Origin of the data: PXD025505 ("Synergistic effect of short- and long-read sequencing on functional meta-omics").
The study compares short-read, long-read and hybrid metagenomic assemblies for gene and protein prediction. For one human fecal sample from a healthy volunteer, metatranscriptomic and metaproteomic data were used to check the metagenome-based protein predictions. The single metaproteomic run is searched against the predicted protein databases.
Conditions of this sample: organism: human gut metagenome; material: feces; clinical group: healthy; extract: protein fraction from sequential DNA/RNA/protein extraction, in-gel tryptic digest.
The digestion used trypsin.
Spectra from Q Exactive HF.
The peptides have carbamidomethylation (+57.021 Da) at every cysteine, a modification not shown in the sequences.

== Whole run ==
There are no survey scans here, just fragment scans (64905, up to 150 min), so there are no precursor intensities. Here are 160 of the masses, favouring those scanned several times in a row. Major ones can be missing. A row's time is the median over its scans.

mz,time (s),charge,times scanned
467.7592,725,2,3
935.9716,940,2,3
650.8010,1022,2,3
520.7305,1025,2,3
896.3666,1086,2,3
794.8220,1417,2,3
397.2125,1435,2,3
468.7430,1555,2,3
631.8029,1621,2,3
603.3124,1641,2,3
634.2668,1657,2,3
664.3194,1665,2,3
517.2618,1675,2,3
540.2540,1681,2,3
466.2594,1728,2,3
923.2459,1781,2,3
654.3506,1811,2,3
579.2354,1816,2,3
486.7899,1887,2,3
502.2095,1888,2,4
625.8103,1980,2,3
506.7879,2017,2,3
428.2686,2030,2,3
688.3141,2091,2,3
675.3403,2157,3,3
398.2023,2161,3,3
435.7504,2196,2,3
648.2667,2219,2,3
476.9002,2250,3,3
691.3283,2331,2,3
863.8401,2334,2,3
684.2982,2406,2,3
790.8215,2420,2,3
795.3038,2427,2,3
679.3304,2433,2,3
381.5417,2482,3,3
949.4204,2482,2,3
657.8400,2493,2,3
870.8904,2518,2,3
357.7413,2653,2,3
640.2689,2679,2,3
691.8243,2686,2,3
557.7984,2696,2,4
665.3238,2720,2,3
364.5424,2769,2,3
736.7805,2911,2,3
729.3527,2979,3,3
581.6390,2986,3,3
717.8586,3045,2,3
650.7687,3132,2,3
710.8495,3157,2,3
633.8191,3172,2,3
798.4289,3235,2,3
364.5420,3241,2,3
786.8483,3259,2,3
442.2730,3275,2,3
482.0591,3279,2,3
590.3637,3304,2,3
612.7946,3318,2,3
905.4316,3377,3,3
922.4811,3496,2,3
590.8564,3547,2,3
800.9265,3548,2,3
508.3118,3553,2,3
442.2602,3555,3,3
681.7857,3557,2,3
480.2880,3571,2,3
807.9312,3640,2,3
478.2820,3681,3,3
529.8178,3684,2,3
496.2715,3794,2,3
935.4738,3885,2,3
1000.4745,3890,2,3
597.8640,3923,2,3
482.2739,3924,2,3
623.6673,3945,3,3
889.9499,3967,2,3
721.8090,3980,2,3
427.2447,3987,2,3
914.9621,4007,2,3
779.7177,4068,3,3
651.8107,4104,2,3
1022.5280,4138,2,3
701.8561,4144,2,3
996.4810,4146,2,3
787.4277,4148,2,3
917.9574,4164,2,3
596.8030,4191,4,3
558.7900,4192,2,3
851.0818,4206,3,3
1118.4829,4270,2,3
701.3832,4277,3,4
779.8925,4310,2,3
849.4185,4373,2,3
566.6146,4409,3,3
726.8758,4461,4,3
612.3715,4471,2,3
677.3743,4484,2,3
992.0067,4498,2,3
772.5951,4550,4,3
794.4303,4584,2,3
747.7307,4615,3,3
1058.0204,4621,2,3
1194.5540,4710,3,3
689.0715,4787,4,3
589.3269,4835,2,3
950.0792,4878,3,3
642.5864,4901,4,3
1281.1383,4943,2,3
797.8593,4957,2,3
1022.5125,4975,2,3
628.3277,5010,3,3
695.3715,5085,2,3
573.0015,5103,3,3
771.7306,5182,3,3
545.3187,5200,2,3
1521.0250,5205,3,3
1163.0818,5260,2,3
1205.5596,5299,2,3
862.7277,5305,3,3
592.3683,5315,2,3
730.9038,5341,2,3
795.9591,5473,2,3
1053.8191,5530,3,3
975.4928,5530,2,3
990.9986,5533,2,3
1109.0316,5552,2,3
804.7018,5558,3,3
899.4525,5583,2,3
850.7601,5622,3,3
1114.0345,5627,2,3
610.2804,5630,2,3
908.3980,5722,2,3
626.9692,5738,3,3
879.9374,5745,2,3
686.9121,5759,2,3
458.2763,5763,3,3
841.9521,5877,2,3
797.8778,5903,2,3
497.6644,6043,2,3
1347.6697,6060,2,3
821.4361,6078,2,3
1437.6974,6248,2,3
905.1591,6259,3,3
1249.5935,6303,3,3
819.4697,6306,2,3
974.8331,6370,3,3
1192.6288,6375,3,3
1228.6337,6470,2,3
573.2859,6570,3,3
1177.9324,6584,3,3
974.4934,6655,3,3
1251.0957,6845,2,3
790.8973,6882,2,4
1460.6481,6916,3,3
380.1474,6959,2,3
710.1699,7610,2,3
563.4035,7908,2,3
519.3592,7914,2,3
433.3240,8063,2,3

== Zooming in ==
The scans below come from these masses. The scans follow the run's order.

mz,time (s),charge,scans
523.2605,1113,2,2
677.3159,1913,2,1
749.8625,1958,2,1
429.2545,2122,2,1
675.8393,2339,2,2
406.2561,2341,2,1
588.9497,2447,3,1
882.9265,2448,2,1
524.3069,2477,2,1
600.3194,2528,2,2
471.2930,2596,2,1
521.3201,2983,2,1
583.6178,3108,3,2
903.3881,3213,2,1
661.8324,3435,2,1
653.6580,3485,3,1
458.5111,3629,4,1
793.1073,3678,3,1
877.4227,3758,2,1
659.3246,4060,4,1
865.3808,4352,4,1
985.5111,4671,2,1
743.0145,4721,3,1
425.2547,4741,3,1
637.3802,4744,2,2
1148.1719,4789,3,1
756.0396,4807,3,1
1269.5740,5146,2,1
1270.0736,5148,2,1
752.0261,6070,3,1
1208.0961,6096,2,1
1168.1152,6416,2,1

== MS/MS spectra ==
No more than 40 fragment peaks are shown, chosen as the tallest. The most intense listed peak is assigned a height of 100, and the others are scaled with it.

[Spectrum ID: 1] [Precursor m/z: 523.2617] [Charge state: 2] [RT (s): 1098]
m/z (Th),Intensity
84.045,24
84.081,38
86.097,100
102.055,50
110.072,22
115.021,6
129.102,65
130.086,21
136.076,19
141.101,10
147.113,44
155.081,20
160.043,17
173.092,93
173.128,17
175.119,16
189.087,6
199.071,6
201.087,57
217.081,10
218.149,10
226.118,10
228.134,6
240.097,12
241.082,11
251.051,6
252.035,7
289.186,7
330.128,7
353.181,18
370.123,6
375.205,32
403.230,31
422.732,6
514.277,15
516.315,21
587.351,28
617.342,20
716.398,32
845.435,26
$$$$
Ion assignments: 147.113 is y1 +K, 218.149 is y2 +A, 289.186 is y3 +A, 403.230 is y4 +N, 516.315 is y5 +I, 587.351 is y6 +A, 716.398 is y7 +E, 845.435 is y8 +E, 201.087 is b2 +AE, 330.128 is b3 +E, 129.102 is y1-H2O, 130.086 is y1-NH3, 173.092 is a2, 228.134 is int IN, 84.045 is imm E-H2O, 84.081 is imm K-NH3, 86.097 is imm L/I, 102.055 is imm E
ID: AEEEAINAAK (99%)

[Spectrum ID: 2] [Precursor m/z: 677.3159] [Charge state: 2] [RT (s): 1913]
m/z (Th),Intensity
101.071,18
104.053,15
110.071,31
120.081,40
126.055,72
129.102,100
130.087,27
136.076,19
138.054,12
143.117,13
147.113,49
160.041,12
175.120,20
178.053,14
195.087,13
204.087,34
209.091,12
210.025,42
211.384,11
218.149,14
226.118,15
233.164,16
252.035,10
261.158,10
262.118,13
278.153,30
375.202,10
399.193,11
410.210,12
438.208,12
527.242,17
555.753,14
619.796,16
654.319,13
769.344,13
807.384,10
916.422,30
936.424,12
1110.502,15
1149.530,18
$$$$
Ion assignments: 147.113 is y1 +K, 278.153 is y2 +M, 654.319 is y5 +TFQ, 769.344 is y6 +D, 916.422 is y7 +F, 527.242 is y8 2+ +H, 1110.502 is y9 +G, 555.753 is y9 2+, 619.796 is y10 2+ +K, 438.208 is b4, 129.102 is y1-H2O, 130.087 is y1-NH3, 226.118 is b2-H2O, 410.210 is a4, 101.071 is imm Q, 104.053 is imm M, 110.071 is imm H, 120.081 is imm F
ID: DKGHFDTFQMK (99%)

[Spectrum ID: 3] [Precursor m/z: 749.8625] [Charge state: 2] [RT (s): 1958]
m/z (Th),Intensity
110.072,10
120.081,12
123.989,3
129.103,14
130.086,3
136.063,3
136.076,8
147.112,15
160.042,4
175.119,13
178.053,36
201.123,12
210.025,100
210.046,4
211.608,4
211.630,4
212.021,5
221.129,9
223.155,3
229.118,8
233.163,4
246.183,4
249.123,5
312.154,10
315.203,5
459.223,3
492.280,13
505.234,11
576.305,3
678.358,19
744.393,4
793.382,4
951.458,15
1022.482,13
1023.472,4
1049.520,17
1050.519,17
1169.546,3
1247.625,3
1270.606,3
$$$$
Ion assignments: 147.112 is y1 +K, 315.203 is y3 +PA, 678.358 is y6 +PEH, 793.382 is y7 +D, 951.458 is y9 +SA, 1022.482 is y10 +A, 1169.546 is y11 +F, 1270.606 is y12 +T, 229.118 is b2 +EV, 129.103 is y1-H2O, 130.086 is y1-NH3, 312.154 is b3-H2O, 459.223 is b4-H2O, 201.123 is a2, 110.072 is imm H, 120.081 is imm F
ID: EVTFASADPEHPAK (99%)

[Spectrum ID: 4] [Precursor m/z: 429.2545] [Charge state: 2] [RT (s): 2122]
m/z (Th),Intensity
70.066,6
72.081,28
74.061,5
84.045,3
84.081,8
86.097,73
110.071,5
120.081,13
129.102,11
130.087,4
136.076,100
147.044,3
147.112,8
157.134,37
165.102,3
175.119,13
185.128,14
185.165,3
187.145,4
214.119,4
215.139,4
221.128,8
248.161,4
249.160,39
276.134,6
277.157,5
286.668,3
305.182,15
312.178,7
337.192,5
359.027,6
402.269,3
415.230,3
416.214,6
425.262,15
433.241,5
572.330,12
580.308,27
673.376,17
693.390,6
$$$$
Ion assignments: 175.119 is y1 +R, 312.178 is y2 +H, 425.262 is y3 +L, 572.330 is y4 +F, 286.668 is y4 2+, 673.376 is y5 +T, 337.192 is y5 2+, 185.128 is b2 +AL, 433.241 is b4 +TF, 415.230 is b4-H2O, 157.134 is a2, 187.145 is int LT-CO, 215.139 is int LT, 74.061 is imm T, 86.097 is imm L/I, 110.071 is imm H, 120.081 is imm F
ID: ALTFLHR (85%)

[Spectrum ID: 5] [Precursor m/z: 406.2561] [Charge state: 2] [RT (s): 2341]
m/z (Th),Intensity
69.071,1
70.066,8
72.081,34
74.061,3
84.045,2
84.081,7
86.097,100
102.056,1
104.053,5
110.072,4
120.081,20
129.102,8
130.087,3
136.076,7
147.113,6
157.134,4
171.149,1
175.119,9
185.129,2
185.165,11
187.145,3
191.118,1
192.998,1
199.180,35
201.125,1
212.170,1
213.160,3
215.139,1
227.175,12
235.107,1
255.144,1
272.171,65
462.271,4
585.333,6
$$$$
Ion assignments: 175.119 is y1 +R, 272.171 is y2 +P, 585.333 is y5 +VVD, 227.175 is b2 +LI, 255.144 is y2-NH3, 199.180 is a2, 185.165 is int IV-CO, 213.160 is int IV, 70.066 is imm P, 72.081 is imm V, 86.097 is imm L/I
ID: LIVVDPR (65%)

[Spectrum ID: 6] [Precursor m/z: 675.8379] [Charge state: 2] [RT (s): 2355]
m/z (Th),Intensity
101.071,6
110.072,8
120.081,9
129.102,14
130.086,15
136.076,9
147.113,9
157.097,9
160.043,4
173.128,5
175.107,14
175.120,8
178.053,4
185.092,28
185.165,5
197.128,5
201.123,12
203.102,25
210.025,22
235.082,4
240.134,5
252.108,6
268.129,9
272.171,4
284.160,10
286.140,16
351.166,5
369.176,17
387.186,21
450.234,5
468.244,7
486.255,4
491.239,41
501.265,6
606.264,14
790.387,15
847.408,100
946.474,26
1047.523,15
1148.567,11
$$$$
Ion assignments: 175.120 is y1 +R, 491.239 is y4 +GMQ, 606.264 is y5 +D, 790.387 is y7 +LA, 847.408 is y8 +G, 946.474 is y9 +V, 1047.523 is y10 +T, 1148.567 is y11 +T, 203.102 is b2 +TT, 185.092 is b2-H2O, 286.140 is b3-H2O, 387.186 is b4-H2O, 486.255 is b5-H2O, 175.107 is a2, 129.102 is int VG-CO, 157.097 is int VG, 173.128 is int TV-CO, 201.123 is int TV, 101.071 is imm Q
ID: TTTTVGLADGMQR (99%)

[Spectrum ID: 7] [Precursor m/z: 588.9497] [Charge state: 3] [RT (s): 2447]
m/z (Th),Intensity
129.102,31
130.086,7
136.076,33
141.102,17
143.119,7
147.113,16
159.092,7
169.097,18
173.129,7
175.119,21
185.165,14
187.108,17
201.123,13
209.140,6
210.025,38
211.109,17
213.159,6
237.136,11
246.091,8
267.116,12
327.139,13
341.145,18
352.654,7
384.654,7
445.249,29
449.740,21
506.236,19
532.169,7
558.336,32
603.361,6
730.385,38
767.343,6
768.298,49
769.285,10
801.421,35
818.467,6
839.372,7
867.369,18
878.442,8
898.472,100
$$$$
Ion assignments: 175.119 is y1 +R, 445.249 is y5, 558.336 is y6 +I, 730.385 is y8 +GD, 801.421 is y9 +A, 898.472 is y10 +P, 449.740 is y10 2+, 237.136 is b2 +HV, 506.236 is b5 +GPD, 327.139 is b6 2+ +M(+15.99), 768.298 is b7 +D, 384.654 is b7 2+, 867.369 is b8 +V, 209.140 is a2, 839.372 is a8, 141.102 is int PA-CO, 169.097 is int PA, 341.145 is int PAGD
ID: HVGPDM(+15.99)DVPAGDIGVGGR (99%)

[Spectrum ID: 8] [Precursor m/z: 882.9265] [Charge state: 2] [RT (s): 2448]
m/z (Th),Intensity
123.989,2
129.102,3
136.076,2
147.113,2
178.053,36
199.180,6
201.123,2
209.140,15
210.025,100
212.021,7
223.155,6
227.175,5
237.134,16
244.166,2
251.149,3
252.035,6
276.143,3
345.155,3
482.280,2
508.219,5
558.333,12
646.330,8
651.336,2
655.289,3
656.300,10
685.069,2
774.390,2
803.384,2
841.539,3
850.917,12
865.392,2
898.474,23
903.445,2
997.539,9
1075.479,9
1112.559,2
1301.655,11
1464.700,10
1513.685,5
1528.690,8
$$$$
The same neutral mass as scan 7, in a different charge state and at about the same time. The peaks in common include that scan's b2, y6 and y10.
Ion assignments: 558.333 is y6, 898.474 is y10, 997.539 is y11 +V, 1112.559 is y12 +D, 1528.690 is y16, 237.134 is b2 +HV, 1464.700 is y16-CH4SO, 276.143 is b3-H2O, 209.140 is a2, 850.917 is prec-CH4SO 2+
ID: HVGPDM(+15.99)DVPAGDIGVGGR (90%)

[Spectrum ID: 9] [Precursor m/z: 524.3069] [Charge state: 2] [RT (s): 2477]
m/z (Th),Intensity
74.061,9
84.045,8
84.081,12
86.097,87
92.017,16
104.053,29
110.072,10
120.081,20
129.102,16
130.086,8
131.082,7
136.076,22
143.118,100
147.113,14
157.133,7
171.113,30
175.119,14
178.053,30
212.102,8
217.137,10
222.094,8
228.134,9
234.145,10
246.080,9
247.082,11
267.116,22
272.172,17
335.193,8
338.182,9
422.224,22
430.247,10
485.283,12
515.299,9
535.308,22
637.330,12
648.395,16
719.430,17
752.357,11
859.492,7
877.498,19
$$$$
Ion assignments: 147.113 is y1 +K, 234.145 is y2 +S, 335.193 is y3 +T, 422.224 is y4 +S, 535.308 is y5 +I, 648.395 is y6 +I, 719.430 is y7 +A, 877.498 is y9 +GT, 171.113 is b2 +GL, 228.134 is b3 +G, 129.102 is y1-H2O, 130.086 is y1-NH3, 859.492 is y9-H2O, 430.247 is y9-H2O 2+, 143.118 is a2, 515.299 is prec-H2O 2+, 74.061 is imm T, 84.081 is imm K-NH3, 86.097 is imm L/I
ID: GLGTAIISTSK (99%)

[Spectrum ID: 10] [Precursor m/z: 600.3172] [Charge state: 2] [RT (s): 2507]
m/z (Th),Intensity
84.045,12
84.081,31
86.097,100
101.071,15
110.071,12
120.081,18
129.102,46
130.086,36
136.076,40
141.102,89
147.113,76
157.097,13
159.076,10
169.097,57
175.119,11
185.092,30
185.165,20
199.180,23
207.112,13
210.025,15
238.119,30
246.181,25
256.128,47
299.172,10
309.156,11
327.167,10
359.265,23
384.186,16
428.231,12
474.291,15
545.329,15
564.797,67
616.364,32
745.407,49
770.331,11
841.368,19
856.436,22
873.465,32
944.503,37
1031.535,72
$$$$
Ion assignments: 147.113 is y1 +K, 246.181 is y2 +V, 359.265 is y3 +L, 474.291 is y4 +D, 545.329 is y5 +A, 616.364 is y6 +A, 745.407 is y7 +E, 873.465 is y8 +Q, 944.503 is y9 +A, 1031.535 is y10 +S, 564.797 is y11 2+ +P, 169.097 is b2 +AP, 256.128 is b3 +S, 327.167 is b4 +A, 841.368 is b9, 129.102 is y1-H2O, 130.086 is y1-NH3, 856.436 is y8-NH3, 428.231 is y8-H2O 2+, 238.119 is b3-H2O, 309.156 is b4-H2O, 141.102 is a2, 299.172 is a4, 157.097 is int PS-CO, 159.076 is int SA, 185.092 is int PS, 384.186 is int PSAQ, 84.045 is imm E-H2O, 84.081 is imm K-NH3, 86.097 is imm L/I, 101.071 is imm Q
ID: APSAQEAADLVK (99%)

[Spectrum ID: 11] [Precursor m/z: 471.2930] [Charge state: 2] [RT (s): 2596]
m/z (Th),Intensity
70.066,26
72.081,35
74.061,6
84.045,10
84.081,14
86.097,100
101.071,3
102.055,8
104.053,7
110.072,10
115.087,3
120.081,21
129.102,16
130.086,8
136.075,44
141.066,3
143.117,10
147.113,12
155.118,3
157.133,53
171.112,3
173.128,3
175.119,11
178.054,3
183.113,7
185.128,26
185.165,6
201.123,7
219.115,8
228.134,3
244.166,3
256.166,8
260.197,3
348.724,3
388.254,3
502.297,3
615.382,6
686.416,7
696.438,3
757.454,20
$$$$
Ion assignments: 147.113 is y1 +K, 260.197 is y2 +L, 388.254 is y4 +AG, 502.297 is y5 +N, 615.382 is y6 +L, 686.416 is y7 +A, 757.454 is y8 +A, 185.128 is b2 +AL, 256.166 is b3 +A, 129.102 is y1-H2O, 130.086 is y1-NH3, 157.133 is a2, 143.117 is int GL-CO, 171.112 is int GL, 228.134 is int LN, 84.081 is imm K-NH3, 86.097 is imm L/I
ID: ALAALNAGLK (99%)

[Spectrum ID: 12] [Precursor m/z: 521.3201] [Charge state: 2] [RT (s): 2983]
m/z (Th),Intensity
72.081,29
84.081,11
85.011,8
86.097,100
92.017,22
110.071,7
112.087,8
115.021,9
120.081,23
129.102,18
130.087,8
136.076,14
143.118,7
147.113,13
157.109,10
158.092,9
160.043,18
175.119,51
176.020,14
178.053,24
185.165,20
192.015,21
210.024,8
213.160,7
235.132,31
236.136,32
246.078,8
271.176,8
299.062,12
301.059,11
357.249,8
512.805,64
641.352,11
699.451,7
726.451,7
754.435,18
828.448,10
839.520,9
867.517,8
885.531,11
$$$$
Ion assignments: 175.119 is y1 +R, 699.451 is y6, 885.531 is y7 +W, 641.352 is b5, 754.435 is b6 +L, 867.517 is b7 +L, 157.109 is y1-H2O, 158.092 is y1-NH3, 271.176 is y2-NH3, 839.520 is a7, 512.805 is prec-NH3 2+, 86.097 is imm L/I, 112.087 is imm R-NH3
ID: RWNALLLR (99%)

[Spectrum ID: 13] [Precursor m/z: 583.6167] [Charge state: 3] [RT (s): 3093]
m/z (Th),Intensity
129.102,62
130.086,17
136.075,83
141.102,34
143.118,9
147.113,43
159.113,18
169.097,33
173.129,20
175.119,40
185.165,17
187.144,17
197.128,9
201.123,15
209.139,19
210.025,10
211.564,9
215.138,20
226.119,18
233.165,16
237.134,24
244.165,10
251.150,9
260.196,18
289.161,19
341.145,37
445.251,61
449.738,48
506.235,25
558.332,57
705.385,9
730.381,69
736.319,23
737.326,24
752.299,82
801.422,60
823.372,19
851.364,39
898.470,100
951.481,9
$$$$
Compared with scan 7, this peptide measures about 16.00 Da lighter. Recurring here: scan 7's b5, y1, y5, y6, y8, y9, y10 and y10 2+. Shifted by that mass: scan 7's b7 to 752.299, b8 to 851.364.
Ion assignments: 175.119 is y1 +R, 289.161 is y3 +GG, 445.251 is y5 +GV, 558.332 is y6 +I, 730.381 is y8 +GD, 801.422 is y9 +A, 898.470 is y10 +P, 449.738 is y10 2+, 237.134 is b2 +HV, 506.235 is b5 +GPD, 752.299 is b7 +MD, 851.364 is b8 +V, 209.139 is a2, 823.372 is a8, 141.102 is int PA-CO, 169.097 is int PA, 197.128 is int VP, 226.119 is int PAG, 341.145 is int PAGD
ID: HVGPDMDVPAGDIGVGGR (99%)

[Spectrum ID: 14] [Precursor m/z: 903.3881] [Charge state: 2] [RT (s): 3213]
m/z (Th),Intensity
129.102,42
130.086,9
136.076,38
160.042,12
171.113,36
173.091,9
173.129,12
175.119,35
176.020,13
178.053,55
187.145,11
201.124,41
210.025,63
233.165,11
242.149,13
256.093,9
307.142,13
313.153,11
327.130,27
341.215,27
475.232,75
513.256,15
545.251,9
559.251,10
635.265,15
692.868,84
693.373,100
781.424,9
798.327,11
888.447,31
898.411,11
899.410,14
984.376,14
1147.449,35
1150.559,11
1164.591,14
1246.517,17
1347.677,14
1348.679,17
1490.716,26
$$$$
Ion assignments: 307.142 is y2 +CK, 475.232 is y4 +PA, 635.265 is y5 +C, 798.327 is y6 +Y, 984.376 is y8 +AD, 1147.449 is y9 +Y, 1246.517 is y10 +V, 171.113 is b2 +VA, 242.149 is b3 +A, 559.251 is b6 +EGM, 129.102 is y1-H2O, 130.086 is y1-NH3, 136.076 is imm Y
ID: VAAEGMVYADYCPACK as its M+1 isotope (99%)

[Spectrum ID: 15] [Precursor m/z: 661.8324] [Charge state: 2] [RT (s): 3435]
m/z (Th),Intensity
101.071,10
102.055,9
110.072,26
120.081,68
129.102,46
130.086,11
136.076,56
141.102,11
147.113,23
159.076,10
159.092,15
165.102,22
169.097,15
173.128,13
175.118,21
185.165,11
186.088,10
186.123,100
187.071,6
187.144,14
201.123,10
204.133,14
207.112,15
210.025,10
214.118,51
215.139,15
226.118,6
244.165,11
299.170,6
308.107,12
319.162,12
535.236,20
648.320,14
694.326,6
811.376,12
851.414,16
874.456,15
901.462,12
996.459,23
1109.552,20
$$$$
Ion assignments: 147.113 is y1 +K, 204.133 is y2 +G, 319.162 is y3 +N(+0.98), 535.236 is y5 +SE, 648.320 is y6 +L, 811.376 is y7 +Y, 996.459 is y9 +GQ, 1109.552 is y10 +L, 214.118 is b2 +NV, 129.102 is y1-H2O, 130.086 is y1-NH3, 186.123 is a2, 173.128 is int LS-CO, 186.088 is int GQ, 201.123 is int LS, 299.170 is int LGQ, 101.071 is imm Q, 102.055 is imm E, 136.076 is imm Y
ID: NVLGQYLSEN(+0.98)GK (99%)

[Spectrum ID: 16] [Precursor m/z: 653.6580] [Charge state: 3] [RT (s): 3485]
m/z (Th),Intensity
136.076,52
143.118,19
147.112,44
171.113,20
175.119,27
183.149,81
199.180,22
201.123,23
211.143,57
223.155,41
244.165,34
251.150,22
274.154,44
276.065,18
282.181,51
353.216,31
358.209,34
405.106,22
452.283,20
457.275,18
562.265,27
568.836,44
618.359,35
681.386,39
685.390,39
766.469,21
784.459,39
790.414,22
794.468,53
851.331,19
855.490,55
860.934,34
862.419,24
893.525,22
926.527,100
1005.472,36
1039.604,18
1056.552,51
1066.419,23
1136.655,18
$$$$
Ion assignments: 147.112 is y1 +K, 562.265 is y4 +WND, 851.331 is y6 +CE, 1066.419 is y8 +TN, 681.386 is b5, 794.468 is b6 +L, 893.525 is b7 +V, 766.469 is a6
ID: IQRPWLVTNCEWNDK (90%)

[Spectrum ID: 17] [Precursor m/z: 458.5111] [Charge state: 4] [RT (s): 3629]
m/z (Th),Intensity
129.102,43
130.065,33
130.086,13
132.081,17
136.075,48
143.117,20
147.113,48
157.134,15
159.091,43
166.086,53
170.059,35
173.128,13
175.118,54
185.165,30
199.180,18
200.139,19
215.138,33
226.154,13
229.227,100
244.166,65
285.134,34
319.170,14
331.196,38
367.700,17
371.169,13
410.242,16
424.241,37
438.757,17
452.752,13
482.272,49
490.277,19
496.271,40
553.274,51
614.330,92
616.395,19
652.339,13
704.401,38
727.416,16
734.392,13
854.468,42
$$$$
Ion assignments: 147.113 is y1 +K, 244.166 is y2 +P, 331.196 is y3 +S, 614.330 is y5 +PW, 727.416 is y6 +L, 854.468 is b8, 496.271 is b9 2+ +H, 129.102 is y1-H2O, 130.086 is y1-NH3, 226.154 is y2-H2O, 371.169 is int PWS, 159.091 is imm W
ID: SGITERPLHILPWSPK (90%)

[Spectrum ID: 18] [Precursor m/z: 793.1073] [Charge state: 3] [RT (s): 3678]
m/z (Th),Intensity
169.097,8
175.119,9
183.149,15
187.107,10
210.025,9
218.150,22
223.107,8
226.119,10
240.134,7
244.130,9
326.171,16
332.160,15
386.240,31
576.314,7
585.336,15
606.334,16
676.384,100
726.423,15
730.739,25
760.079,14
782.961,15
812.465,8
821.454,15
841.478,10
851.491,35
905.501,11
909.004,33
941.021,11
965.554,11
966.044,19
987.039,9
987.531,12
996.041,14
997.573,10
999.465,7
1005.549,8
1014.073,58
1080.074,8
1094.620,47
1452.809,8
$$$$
Ion assignments: 218.150 is y2 +AK, 386.240 is y4 +PA, 841.478 is y9, 997.573 is y10 +R, 726.423 is y14 2+, 782.961 is y15 2+ +I, 851.491 is y16 2+ +H, 909.004 is y17 2+ +D, 965.554 is y18 2+ +I, 1014.073 is y19 2+ +P, 676.384 is y19 3+, 730.739 is y20 3+ +Y, 187.107 is b2 +VS, 996.041 is b18 2+, 1080.074 is b20 2+ +PA, 169.097 is b2-H2O, 332.160 is b3-H2O, 987.039 is b18-H2O 2+, 987.531 is b18-NH3 2+, 240.134 is int APA, 326.171 is int PID, 576.314 is int PIDHI
ID: VSYPIDHIQNIVRPISSAPAAK as its M+1 isotope (99%)

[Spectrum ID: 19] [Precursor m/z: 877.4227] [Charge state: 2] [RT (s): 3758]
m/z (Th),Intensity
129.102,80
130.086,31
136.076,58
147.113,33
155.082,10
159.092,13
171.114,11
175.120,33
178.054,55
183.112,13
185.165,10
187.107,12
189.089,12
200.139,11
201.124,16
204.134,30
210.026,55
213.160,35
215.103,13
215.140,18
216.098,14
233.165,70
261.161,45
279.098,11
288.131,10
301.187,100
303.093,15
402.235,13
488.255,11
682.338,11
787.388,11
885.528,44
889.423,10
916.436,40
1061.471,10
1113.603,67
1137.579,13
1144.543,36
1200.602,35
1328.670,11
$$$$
Ion assignments: 147.113 is y1 +K, 204.134 is y2 +G, 301.187 is y3 +P, 402.235 is y4 +T, 787.388 is y8, 916.436 is y9 +E, 1144.543 is y11 +DI, 261.161 is b2 +LF, 129.102 is y1-H2O, 130.086 is y1-NH3, 187.107 is y2-NH3, 233.165 is a2, 155.082 is int PG, 279.098 is int DY, 136.076 is imm Y
ID: LFADYDIEADQATPGK (90%)

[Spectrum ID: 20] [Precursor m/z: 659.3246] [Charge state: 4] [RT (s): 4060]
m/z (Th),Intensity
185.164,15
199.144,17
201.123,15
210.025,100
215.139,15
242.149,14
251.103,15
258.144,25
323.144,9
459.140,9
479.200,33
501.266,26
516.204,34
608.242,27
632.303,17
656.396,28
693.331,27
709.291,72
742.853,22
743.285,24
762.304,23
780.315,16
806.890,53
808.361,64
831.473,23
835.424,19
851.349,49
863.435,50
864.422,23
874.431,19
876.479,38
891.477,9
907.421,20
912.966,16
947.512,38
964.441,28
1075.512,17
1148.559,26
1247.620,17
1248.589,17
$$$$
Ion assignments: 479.200 is y4, 608.242 is y5 +E, 709.291 is y6 +T, 808.361 is y7 +V, 907.421 is y8 +V, 1148.559 is y10 +QL, 1247.620 is y11 +V, 891.477 is y16 2+, 516.204 is b4, 780.315 is b6 +YT, 851.349 is b7 +A, 964.441 is b8 +L, 1248.589 is b11 +VGQ, 693.331 is b12 2+ +H, 742.853 is b13 2+ +V, 806.890 is b14 2+ +Q, 863.435 is b15 2+ +L, 912.966 is b16 2+ +V, 762.304 is b6-H2O, 199.144 is int VV, 201.123 is int VT, 242.149 is int QL, 323.144 is int GQH
ID: RDEDYTALVGQHVQLVVTECSGR as its M+2 isotope (99%)

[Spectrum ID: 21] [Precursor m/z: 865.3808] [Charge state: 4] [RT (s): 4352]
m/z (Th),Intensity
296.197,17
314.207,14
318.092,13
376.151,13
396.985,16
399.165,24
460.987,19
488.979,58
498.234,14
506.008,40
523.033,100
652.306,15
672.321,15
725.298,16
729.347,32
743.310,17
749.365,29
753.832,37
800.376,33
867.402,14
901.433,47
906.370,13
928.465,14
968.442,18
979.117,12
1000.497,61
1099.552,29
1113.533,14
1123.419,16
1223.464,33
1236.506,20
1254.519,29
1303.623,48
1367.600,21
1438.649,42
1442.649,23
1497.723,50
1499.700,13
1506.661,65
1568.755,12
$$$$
Ion assignments: 867.402 is y7, 968.442 is y8 +T, 1506.661 is y12, 753.832 is y12 2+, 743.310 is b6, 906.370 is b7 +Y, 1223.464 is b10 +SDD, 1442.649 is y12-CH4SO, 725.298 is b6-H2O, 1236.506 is b21-H2O 2+, 318.092 is int SDD, 376.151 is int PYD
ID: EHNFNTYSDDISDSLNVPYDYTSVM(+15.99)HYSK as its M+1 isotope (55%)

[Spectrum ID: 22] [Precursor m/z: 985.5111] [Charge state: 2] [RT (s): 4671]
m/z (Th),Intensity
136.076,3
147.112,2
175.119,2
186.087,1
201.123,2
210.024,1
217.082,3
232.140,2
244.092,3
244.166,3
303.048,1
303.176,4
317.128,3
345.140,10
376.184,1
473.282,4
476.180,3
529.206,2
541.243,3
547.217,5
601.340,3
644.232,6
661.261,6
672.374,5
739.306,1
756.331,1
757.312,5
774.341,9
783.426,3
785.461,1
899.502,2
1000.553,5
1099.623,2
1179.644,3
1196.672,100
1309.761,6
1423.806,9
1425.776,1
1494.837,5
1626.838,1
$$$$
Ion assignments: 175.119 is y1 +R, 232.140 is y2 +G, 303.176 is y3 +A, 473.282 is y5 +GL, 601.340 is y6 +Q, 672.374 is y7 +A, 785.461 is y8 +I, 899.502 is y9 +N, 1000.553 is y10 +T, 1099.623 is y11 +V, 1196.672 is y12 +P, 1309.761 is y13 +I, 1423.806 is y14 +N, 1494.837 is y15 +A, 217.082 is b2 +TD, 345.140 is b3 +Q, 476.180 is b4 +M, 547.217 is b5 +A, 661.261 is b6 +N, 774.341 is b7 +I, 1179.644 is y12-NH3, 529.206 is b5-H2O, 644.232 is b6-NH3, 756.331 is b7-H2O, 757.312 is b7-NH3, 186.087 is int AN, 201.123 is int VT, 244.092 is int DQ, 317.128 is int MAN
ID: TDQMANIPVTNIAQGLAGR (99%)

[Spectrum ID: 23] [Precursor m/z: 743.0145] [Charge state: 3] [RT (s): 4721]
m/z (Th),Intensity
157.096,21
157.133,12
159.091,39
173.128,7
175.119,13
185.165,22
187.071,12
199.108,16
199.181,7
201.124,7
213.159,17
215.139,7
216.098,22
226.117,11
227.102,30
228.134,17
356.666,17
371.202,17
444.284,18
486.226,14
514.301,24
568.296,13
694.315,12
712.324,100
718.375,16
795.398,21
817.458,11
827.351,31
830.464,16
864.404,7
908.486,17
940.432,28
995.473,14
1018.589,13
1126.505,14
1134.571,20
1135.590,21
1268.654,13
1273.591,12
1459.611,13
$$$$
Ion assignments: 371.202 is y3 +HSK, 486.226 is y4 +D, 712.324 is y6 +PE, 356.666 is y6 2+, 827.351 is y7 +D, 940.432 is y8 +L, 1126.505 is y9 +W, 1273.591 is y10 +F, 157.096 is b2 +GV, 694.315 is y6-H2O, 187.071 is int GE, 199.108 is int PE-CO, 227.102 is int PE, 228.134 is int GLG, 159.091 is imm W
ID: GVNPETGLGEFWLDPEDHSK (90%)

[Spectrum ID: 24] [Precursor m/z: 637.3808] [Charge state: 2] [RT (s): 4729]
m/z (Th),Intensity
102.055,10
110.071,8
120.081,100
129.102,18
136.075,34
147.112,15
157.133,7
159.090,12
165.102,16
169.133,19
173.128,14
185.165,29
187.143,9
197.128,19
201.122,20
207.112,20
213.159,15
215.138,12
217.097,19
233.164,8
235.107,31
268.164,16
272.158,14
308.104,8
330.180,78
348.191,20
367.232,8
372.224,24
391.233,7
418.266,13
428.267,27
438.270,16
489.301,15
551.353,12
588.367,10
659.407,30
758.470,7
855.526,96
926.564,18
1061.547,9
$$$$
Ion assignments: 147.112 is y1 +K, 418.266 is y4 +LSA, 489.301 is y5 +A, 588.367 is y6 +V, 659.407 is y7 +A, 758.470 is y8 +V, 855.526 is y9 +P, 428.267 is y9 2+, 926.564 is y10 +A, 235.107 is b2 +FS, 348.191 is b3 +L, 129.102 is y1-H2O, 201.122 is y2-NH3, 217.097 is b2-H2O, 330.180 is b3-H2O, 207.112 is a2, 169.133 is int PV-CO, 197.128 is int PV, 268.164 is int APV, 272.158 is int SLA, 367.232 is int PVAV, 438.270 is int PVAVA, 551.353 is int PVAVAL, 120.081 is imm F
ID: FSLAPVAVALSAK (99%)

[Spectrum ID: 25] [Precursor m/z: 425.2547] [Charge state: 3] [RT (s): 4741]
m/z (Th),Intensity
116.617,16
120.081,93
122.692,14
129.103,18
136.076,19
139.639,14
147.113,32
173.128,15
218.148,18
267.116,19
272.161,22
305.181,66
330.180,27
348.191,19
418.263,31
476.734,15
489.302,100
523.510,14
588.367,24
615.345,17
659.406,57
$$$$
Same neutral mass as scan 24, at another charge and at about the same time. The peaks in common include that scan's b3, y1, y4, y5, y6 and y7.
Ion assignments: 147.113 is y1 +K, 218.148 is y2 +A, 305.181 is y3 +S, 418.263 is y4 +L, 489.302 is y5 +A, 588.367 is y6 +V, 659.406 is y7 +A, 348.191 is b3 +FSL, 615.345 is b6 +APV, 129.103 is y1-H2O, 330.180 is b3-H2O, 272.161 is int SLA, 120.081 is imm F
ID: FSLAPVAVALSAK (99%)

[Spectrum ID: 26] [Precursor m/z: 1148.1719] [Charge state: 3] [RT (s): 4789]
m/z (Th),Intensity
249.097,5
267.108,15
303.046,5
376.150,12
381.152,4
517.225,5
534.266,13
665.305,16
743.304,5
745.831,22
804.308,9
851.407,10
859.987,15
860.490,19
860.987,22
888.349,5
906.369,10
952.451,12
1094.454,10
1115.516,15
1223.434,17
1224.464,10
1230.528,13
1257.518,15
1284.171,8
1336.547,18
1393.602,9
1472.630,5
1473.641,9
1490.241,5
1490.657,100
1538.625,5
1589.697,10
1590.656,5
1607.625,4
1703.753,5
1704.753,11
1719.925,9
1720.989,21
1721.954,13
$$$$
Ion assignments: 534.266 is y4, 665.305 is y5 +M, 851.407 is y7 +SV, 952.451 is y8 +T, 1115.516 is y9 +Y, 1230.528 is y10 +D, 1393.602 is y11 +Y, 1490.657 is y12 +P, 745.831 is y12 2+, 1703.753 is y14 +NV, 267.108 is b2 +EH, 381.152 is b3 +N, 743.304 is b6 +FNT, 906.369 is b7 +Y, 1336.547 is b11, 1472.630 is y12-H2O, 1473.641 is y12-NH3, 249.097 is b2-H2O, 888.349 is b7-H2O, 1607.625 is b14-H2O, 804.308 is b14-H2O 2+, 376.150 is int PYD, 1704.753 is y14 isotope
ID: EHNFNTYSDDISDSLNVPYDYTSVMHYSK as its M+1 isotope (90%); else EHNFNTYSDDISDSLN(+0.98)VPYDYTSVMHYSK (5%)
The 1 Da shift has two readings: isotope or deamidation.

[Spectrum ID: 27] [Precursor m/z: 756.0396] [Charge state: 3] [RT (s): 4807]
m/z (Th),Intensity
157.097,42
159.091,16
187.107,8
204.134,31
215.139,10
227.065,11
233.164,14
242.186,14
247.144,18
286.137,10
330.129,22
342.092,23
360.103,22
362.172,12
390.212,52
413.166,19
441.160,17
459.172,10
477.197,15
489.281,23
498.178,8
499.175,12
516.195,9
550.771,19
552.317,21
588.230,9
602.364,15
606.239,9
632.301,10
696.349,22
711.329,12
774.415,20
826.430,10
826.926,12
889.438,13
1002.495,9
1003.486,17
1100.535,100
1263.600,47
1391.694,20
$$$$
Ion assignments: 204.134 is y2 +GK, 390.212 is y3 +W, 489.281 is y4 +V, 602.364 is y5 +I, 774.415 is y7 +GD, 889.438 is y8 +D, 1003.486 is y9 +N, 1100.535 is y10 +P, 550.771 is y10 2+, 1263.600 is y11 +Y, 632.301 is y11 2+, 1391.694 is y12 +K, 696.349 is y12 2+, 826.430 is y14 2+ +FI, 157.097 is b2 +GV, 286.137 is b3 +E, 516.195 is b5 +DD, 187.107 is y2-NH3, 498.178 is b5-H2O, 242.186 is int IK, 247.144 is int VF, 330.129 is int DDV, 342.092 is int EDD-H2O, 360.103 is int EDD, 362.172 is int DVF, 459.172 is int VEDD, 477.197 is int DDVF, 499.175 is int PNDGD, 552.317 is int FIKY, 159.091 is imm W, 826.926 is y14 2+ isotope
ID: GVEDDVFIKYPNDGDIVWGK (99%)

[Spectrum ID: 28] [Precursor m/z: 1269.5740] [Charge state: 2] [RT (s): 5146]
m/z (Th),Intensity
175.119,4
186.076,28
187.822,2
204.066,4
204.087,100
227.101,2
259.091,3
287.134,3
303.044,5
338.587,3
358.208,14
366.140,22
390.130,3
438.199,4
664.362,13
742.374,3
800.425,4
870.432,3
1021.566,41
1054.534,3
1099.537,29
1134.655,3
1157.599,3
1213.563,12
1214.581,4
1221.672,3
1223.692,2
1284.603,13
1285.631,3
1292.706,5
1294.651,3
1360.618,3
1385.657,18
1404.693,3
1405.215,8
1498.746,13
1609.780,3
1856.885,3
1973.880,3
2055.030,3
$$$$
Ion assignments: 175.119 is y1 +R, 800.425 is y6, 1099.537 is y9 +PSD, 1213.563 is y10 +N, 1284.603 is y11 +A, 1385.657 is y12 +T, 1498.746 is y13 +L, 1856.885 is y16 +TEQ, 390.130 is b3 +EME, 1609.780 is y14-NH3, 287.134 is int TAN
ID: EMEEYTEQLTANPSDYTTFIR (90%)

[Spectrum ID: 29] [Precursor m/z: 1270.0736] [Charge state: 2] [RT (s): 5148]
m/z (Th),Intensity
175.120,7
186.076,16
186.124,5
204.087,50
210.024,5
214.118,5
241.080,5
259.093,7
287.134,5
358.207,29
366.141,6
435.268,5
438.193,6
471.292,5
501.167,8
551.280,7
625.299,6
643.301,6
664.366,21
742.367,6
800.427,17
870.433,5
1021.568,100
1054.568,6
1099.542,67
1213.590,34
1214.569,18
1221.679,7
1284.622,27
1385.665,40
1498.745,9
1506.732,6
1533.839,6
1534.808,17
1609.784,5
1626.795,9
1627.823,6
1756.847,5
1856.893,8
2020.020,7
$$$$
Ion assignments: 175.120 is y1 +R, 435.268 is y3 +FI, 800.427 is y6 +YTT, 1099.542 is y9 +PSD, 1213.590 is y10 +N, 1284.622 is y11 +A, 1385.665 is y12 +T, 1498.745 is y13 +L, 1626.795 is y14 +Q, 1856.893 is y16 +TE, 1609.784 is y14-NH3, 501.167 is b4-H2O, 287.134 is int TAN
ID: EMEEYTEQLTANPSDYTTFIR as its M+1 isotope (98%)

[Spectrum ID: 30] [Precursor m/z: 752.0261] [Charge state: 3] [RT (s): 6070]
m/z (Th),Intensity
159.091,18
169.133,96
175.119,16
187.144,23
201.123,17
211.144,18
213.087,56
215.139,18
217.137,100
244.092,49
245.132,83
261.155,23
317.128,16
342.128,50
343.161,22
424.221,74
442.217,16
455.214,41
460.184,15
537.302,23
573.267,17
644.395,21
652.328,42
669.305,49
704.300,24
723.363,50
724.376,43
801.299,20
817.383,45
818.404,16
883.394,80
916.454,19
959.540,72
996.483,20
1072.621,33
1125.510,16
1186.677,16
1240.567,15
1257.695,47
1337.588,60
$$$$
Ion assignments: 261.155 is y2 +NK, 424.221 is y3 +Y, 537.302 is y4 +I, 652.328 is y5 +D, 723.363 is y6 +A, 883.394 is y7 +C, 996.483 is y8 +L, 1125.510 is y9 +E, 1240.567 is y10 +D, 1337.588 is y11 +P, 669.305 is y11 2+, 244.092 is b3 +AGD, 343.161 is b4 +V, 573.267 is b6 +VM, 704.300 is b7 +M, 817.383 is b8 +L, 916.454 is b9 +V, 213.087 is int PD, 217.137 is int ML-CO, 245.132 is int ML, 342.128 is int PDE, 455.214 is int PDEL, 460.184 is int LCAD
ID: AGDVVMMLVPDELCADIYNK as its M+1 isotope (99%)

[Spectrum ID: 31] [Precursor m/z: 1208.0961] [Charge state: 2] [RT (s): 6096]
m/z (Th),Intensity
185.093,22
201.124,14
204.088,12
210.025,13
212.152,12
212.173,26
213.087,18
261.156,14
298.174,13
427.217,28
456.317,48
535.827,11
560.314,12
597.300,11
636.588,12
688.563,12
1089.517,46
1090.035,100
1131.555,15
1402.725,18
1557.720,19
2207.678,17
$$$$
Ion assignments: 261.156 is y2 +NK, 560.314 is y4 +WL, 201.124 is b2 +SI, 298.174 is b3 +P
ID: SIPSLETEGASVLDEYYWLNK as its M+1 isotope (60%)

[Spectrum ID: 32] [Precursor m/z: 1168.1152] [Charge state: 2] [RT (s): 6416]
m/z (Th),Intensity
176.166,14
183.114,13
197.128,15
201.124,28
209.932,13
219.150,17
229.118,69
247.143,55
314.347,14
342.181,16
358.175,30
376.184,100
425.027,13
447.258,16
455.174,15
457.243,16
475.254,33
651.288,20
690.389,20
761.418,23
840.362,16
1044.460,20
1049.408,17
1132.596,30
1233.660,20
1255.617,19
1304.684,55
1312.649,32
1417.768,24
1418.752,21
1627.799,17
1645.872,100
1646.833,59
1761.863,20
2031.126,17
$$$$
Ion assignments: 690.389 is y6, 761.418 is y7 +A, 1132.596 is y12, 1233.660 is y13 +T, 1304.684 is y14 +A, 1417.768 is y15 +L, 1645.872 is y17 +PM, 229.118 is b2 +EV, 376.184 is b3 +F, 475.254 is b4 +V, 358.175 is b3-H2O, 457.243 is b4-H2O, 201.124 is a2, 447.258 is a4, 219.150 is int VF-CO, 247.143 is int VF
ID: EVFVVDPMLATGGSAVAALDMLK as its M+1 isotope (90%)

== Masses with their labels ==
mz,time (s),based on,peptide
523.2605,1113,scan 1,AEEEAINAAK
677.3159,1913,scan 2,DKGHFDTFQMK
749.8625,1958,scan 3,EVTFASADPEHPAK
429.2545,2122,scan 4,ALTFLHR
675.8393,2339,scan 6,TTTTVGLADGMQR
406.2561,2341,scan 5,LIVVDPR (uncertain)
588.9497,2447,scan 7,HVGPDM(+15.99)DVPAGDIGVGGR
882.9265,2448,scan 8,HVGPDM(+15.99)DVPAGDIGVGGR
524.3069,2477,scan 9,GLGTAIISTSK
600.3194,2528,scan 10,APSAQEAADLVK
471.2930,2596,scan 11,ALAALNAGLK
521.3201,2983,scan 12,RWNALLLR
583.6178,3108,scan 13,HVGPDMDVPAGDIGVGGR
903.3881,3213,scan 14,VAAEGMVYADYCPACK as its M+1 isotope
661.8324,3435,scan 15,NVLGQYLSEN(+0.98)GK
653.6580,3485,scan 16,IQRPWLVTNCEWNDK
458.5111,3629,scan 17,SGITERPLHILPWSPK
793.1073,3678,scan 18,VSYPIDHIQNIVRPISSAPAAK as its M+1 isotope
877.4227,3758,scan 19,LFADYDIEADQATPGK
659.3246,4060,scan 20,RDEDYTALVGQHVQLVVTECSGR as its M+2 isotope
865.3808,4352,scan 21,EHNFNTYSDDISDSLNVPYDYTSVM(+15.99)HYSK as its M+1 isotope (uncertain)
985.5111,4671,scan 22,TDQMANIPVTNIAQGLAGR
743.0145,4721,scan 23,GVNPETGLGEFWLDPEDHSK
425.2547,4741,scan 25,FSLAPVAVALSAK
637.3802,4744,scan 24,FSLAPVAVALSAK
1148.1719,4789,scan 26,EHNFNTYSDDISDSLNVPYDYTSVMHYSK as its M+1 isotope
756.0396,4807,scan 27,GVEDDVFIKYPNDGDIVWGK
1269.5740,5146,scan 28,EMEEYTEQLTANPSDYTTFIR
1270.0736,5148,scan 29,EMEEYTEQLTANPSDYTTFIR as its M+1 isotope
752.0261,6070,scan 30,AGDVVMMLVPDELCADIYNK as its M+1 isotope
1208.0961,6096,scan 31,SIPSLETEGASVLDEYYWLNK as its M+1 isotope (uncertain)
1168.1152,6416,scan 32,EVFVVDPMLATGGSAVAALDMLK as its M+1 isotope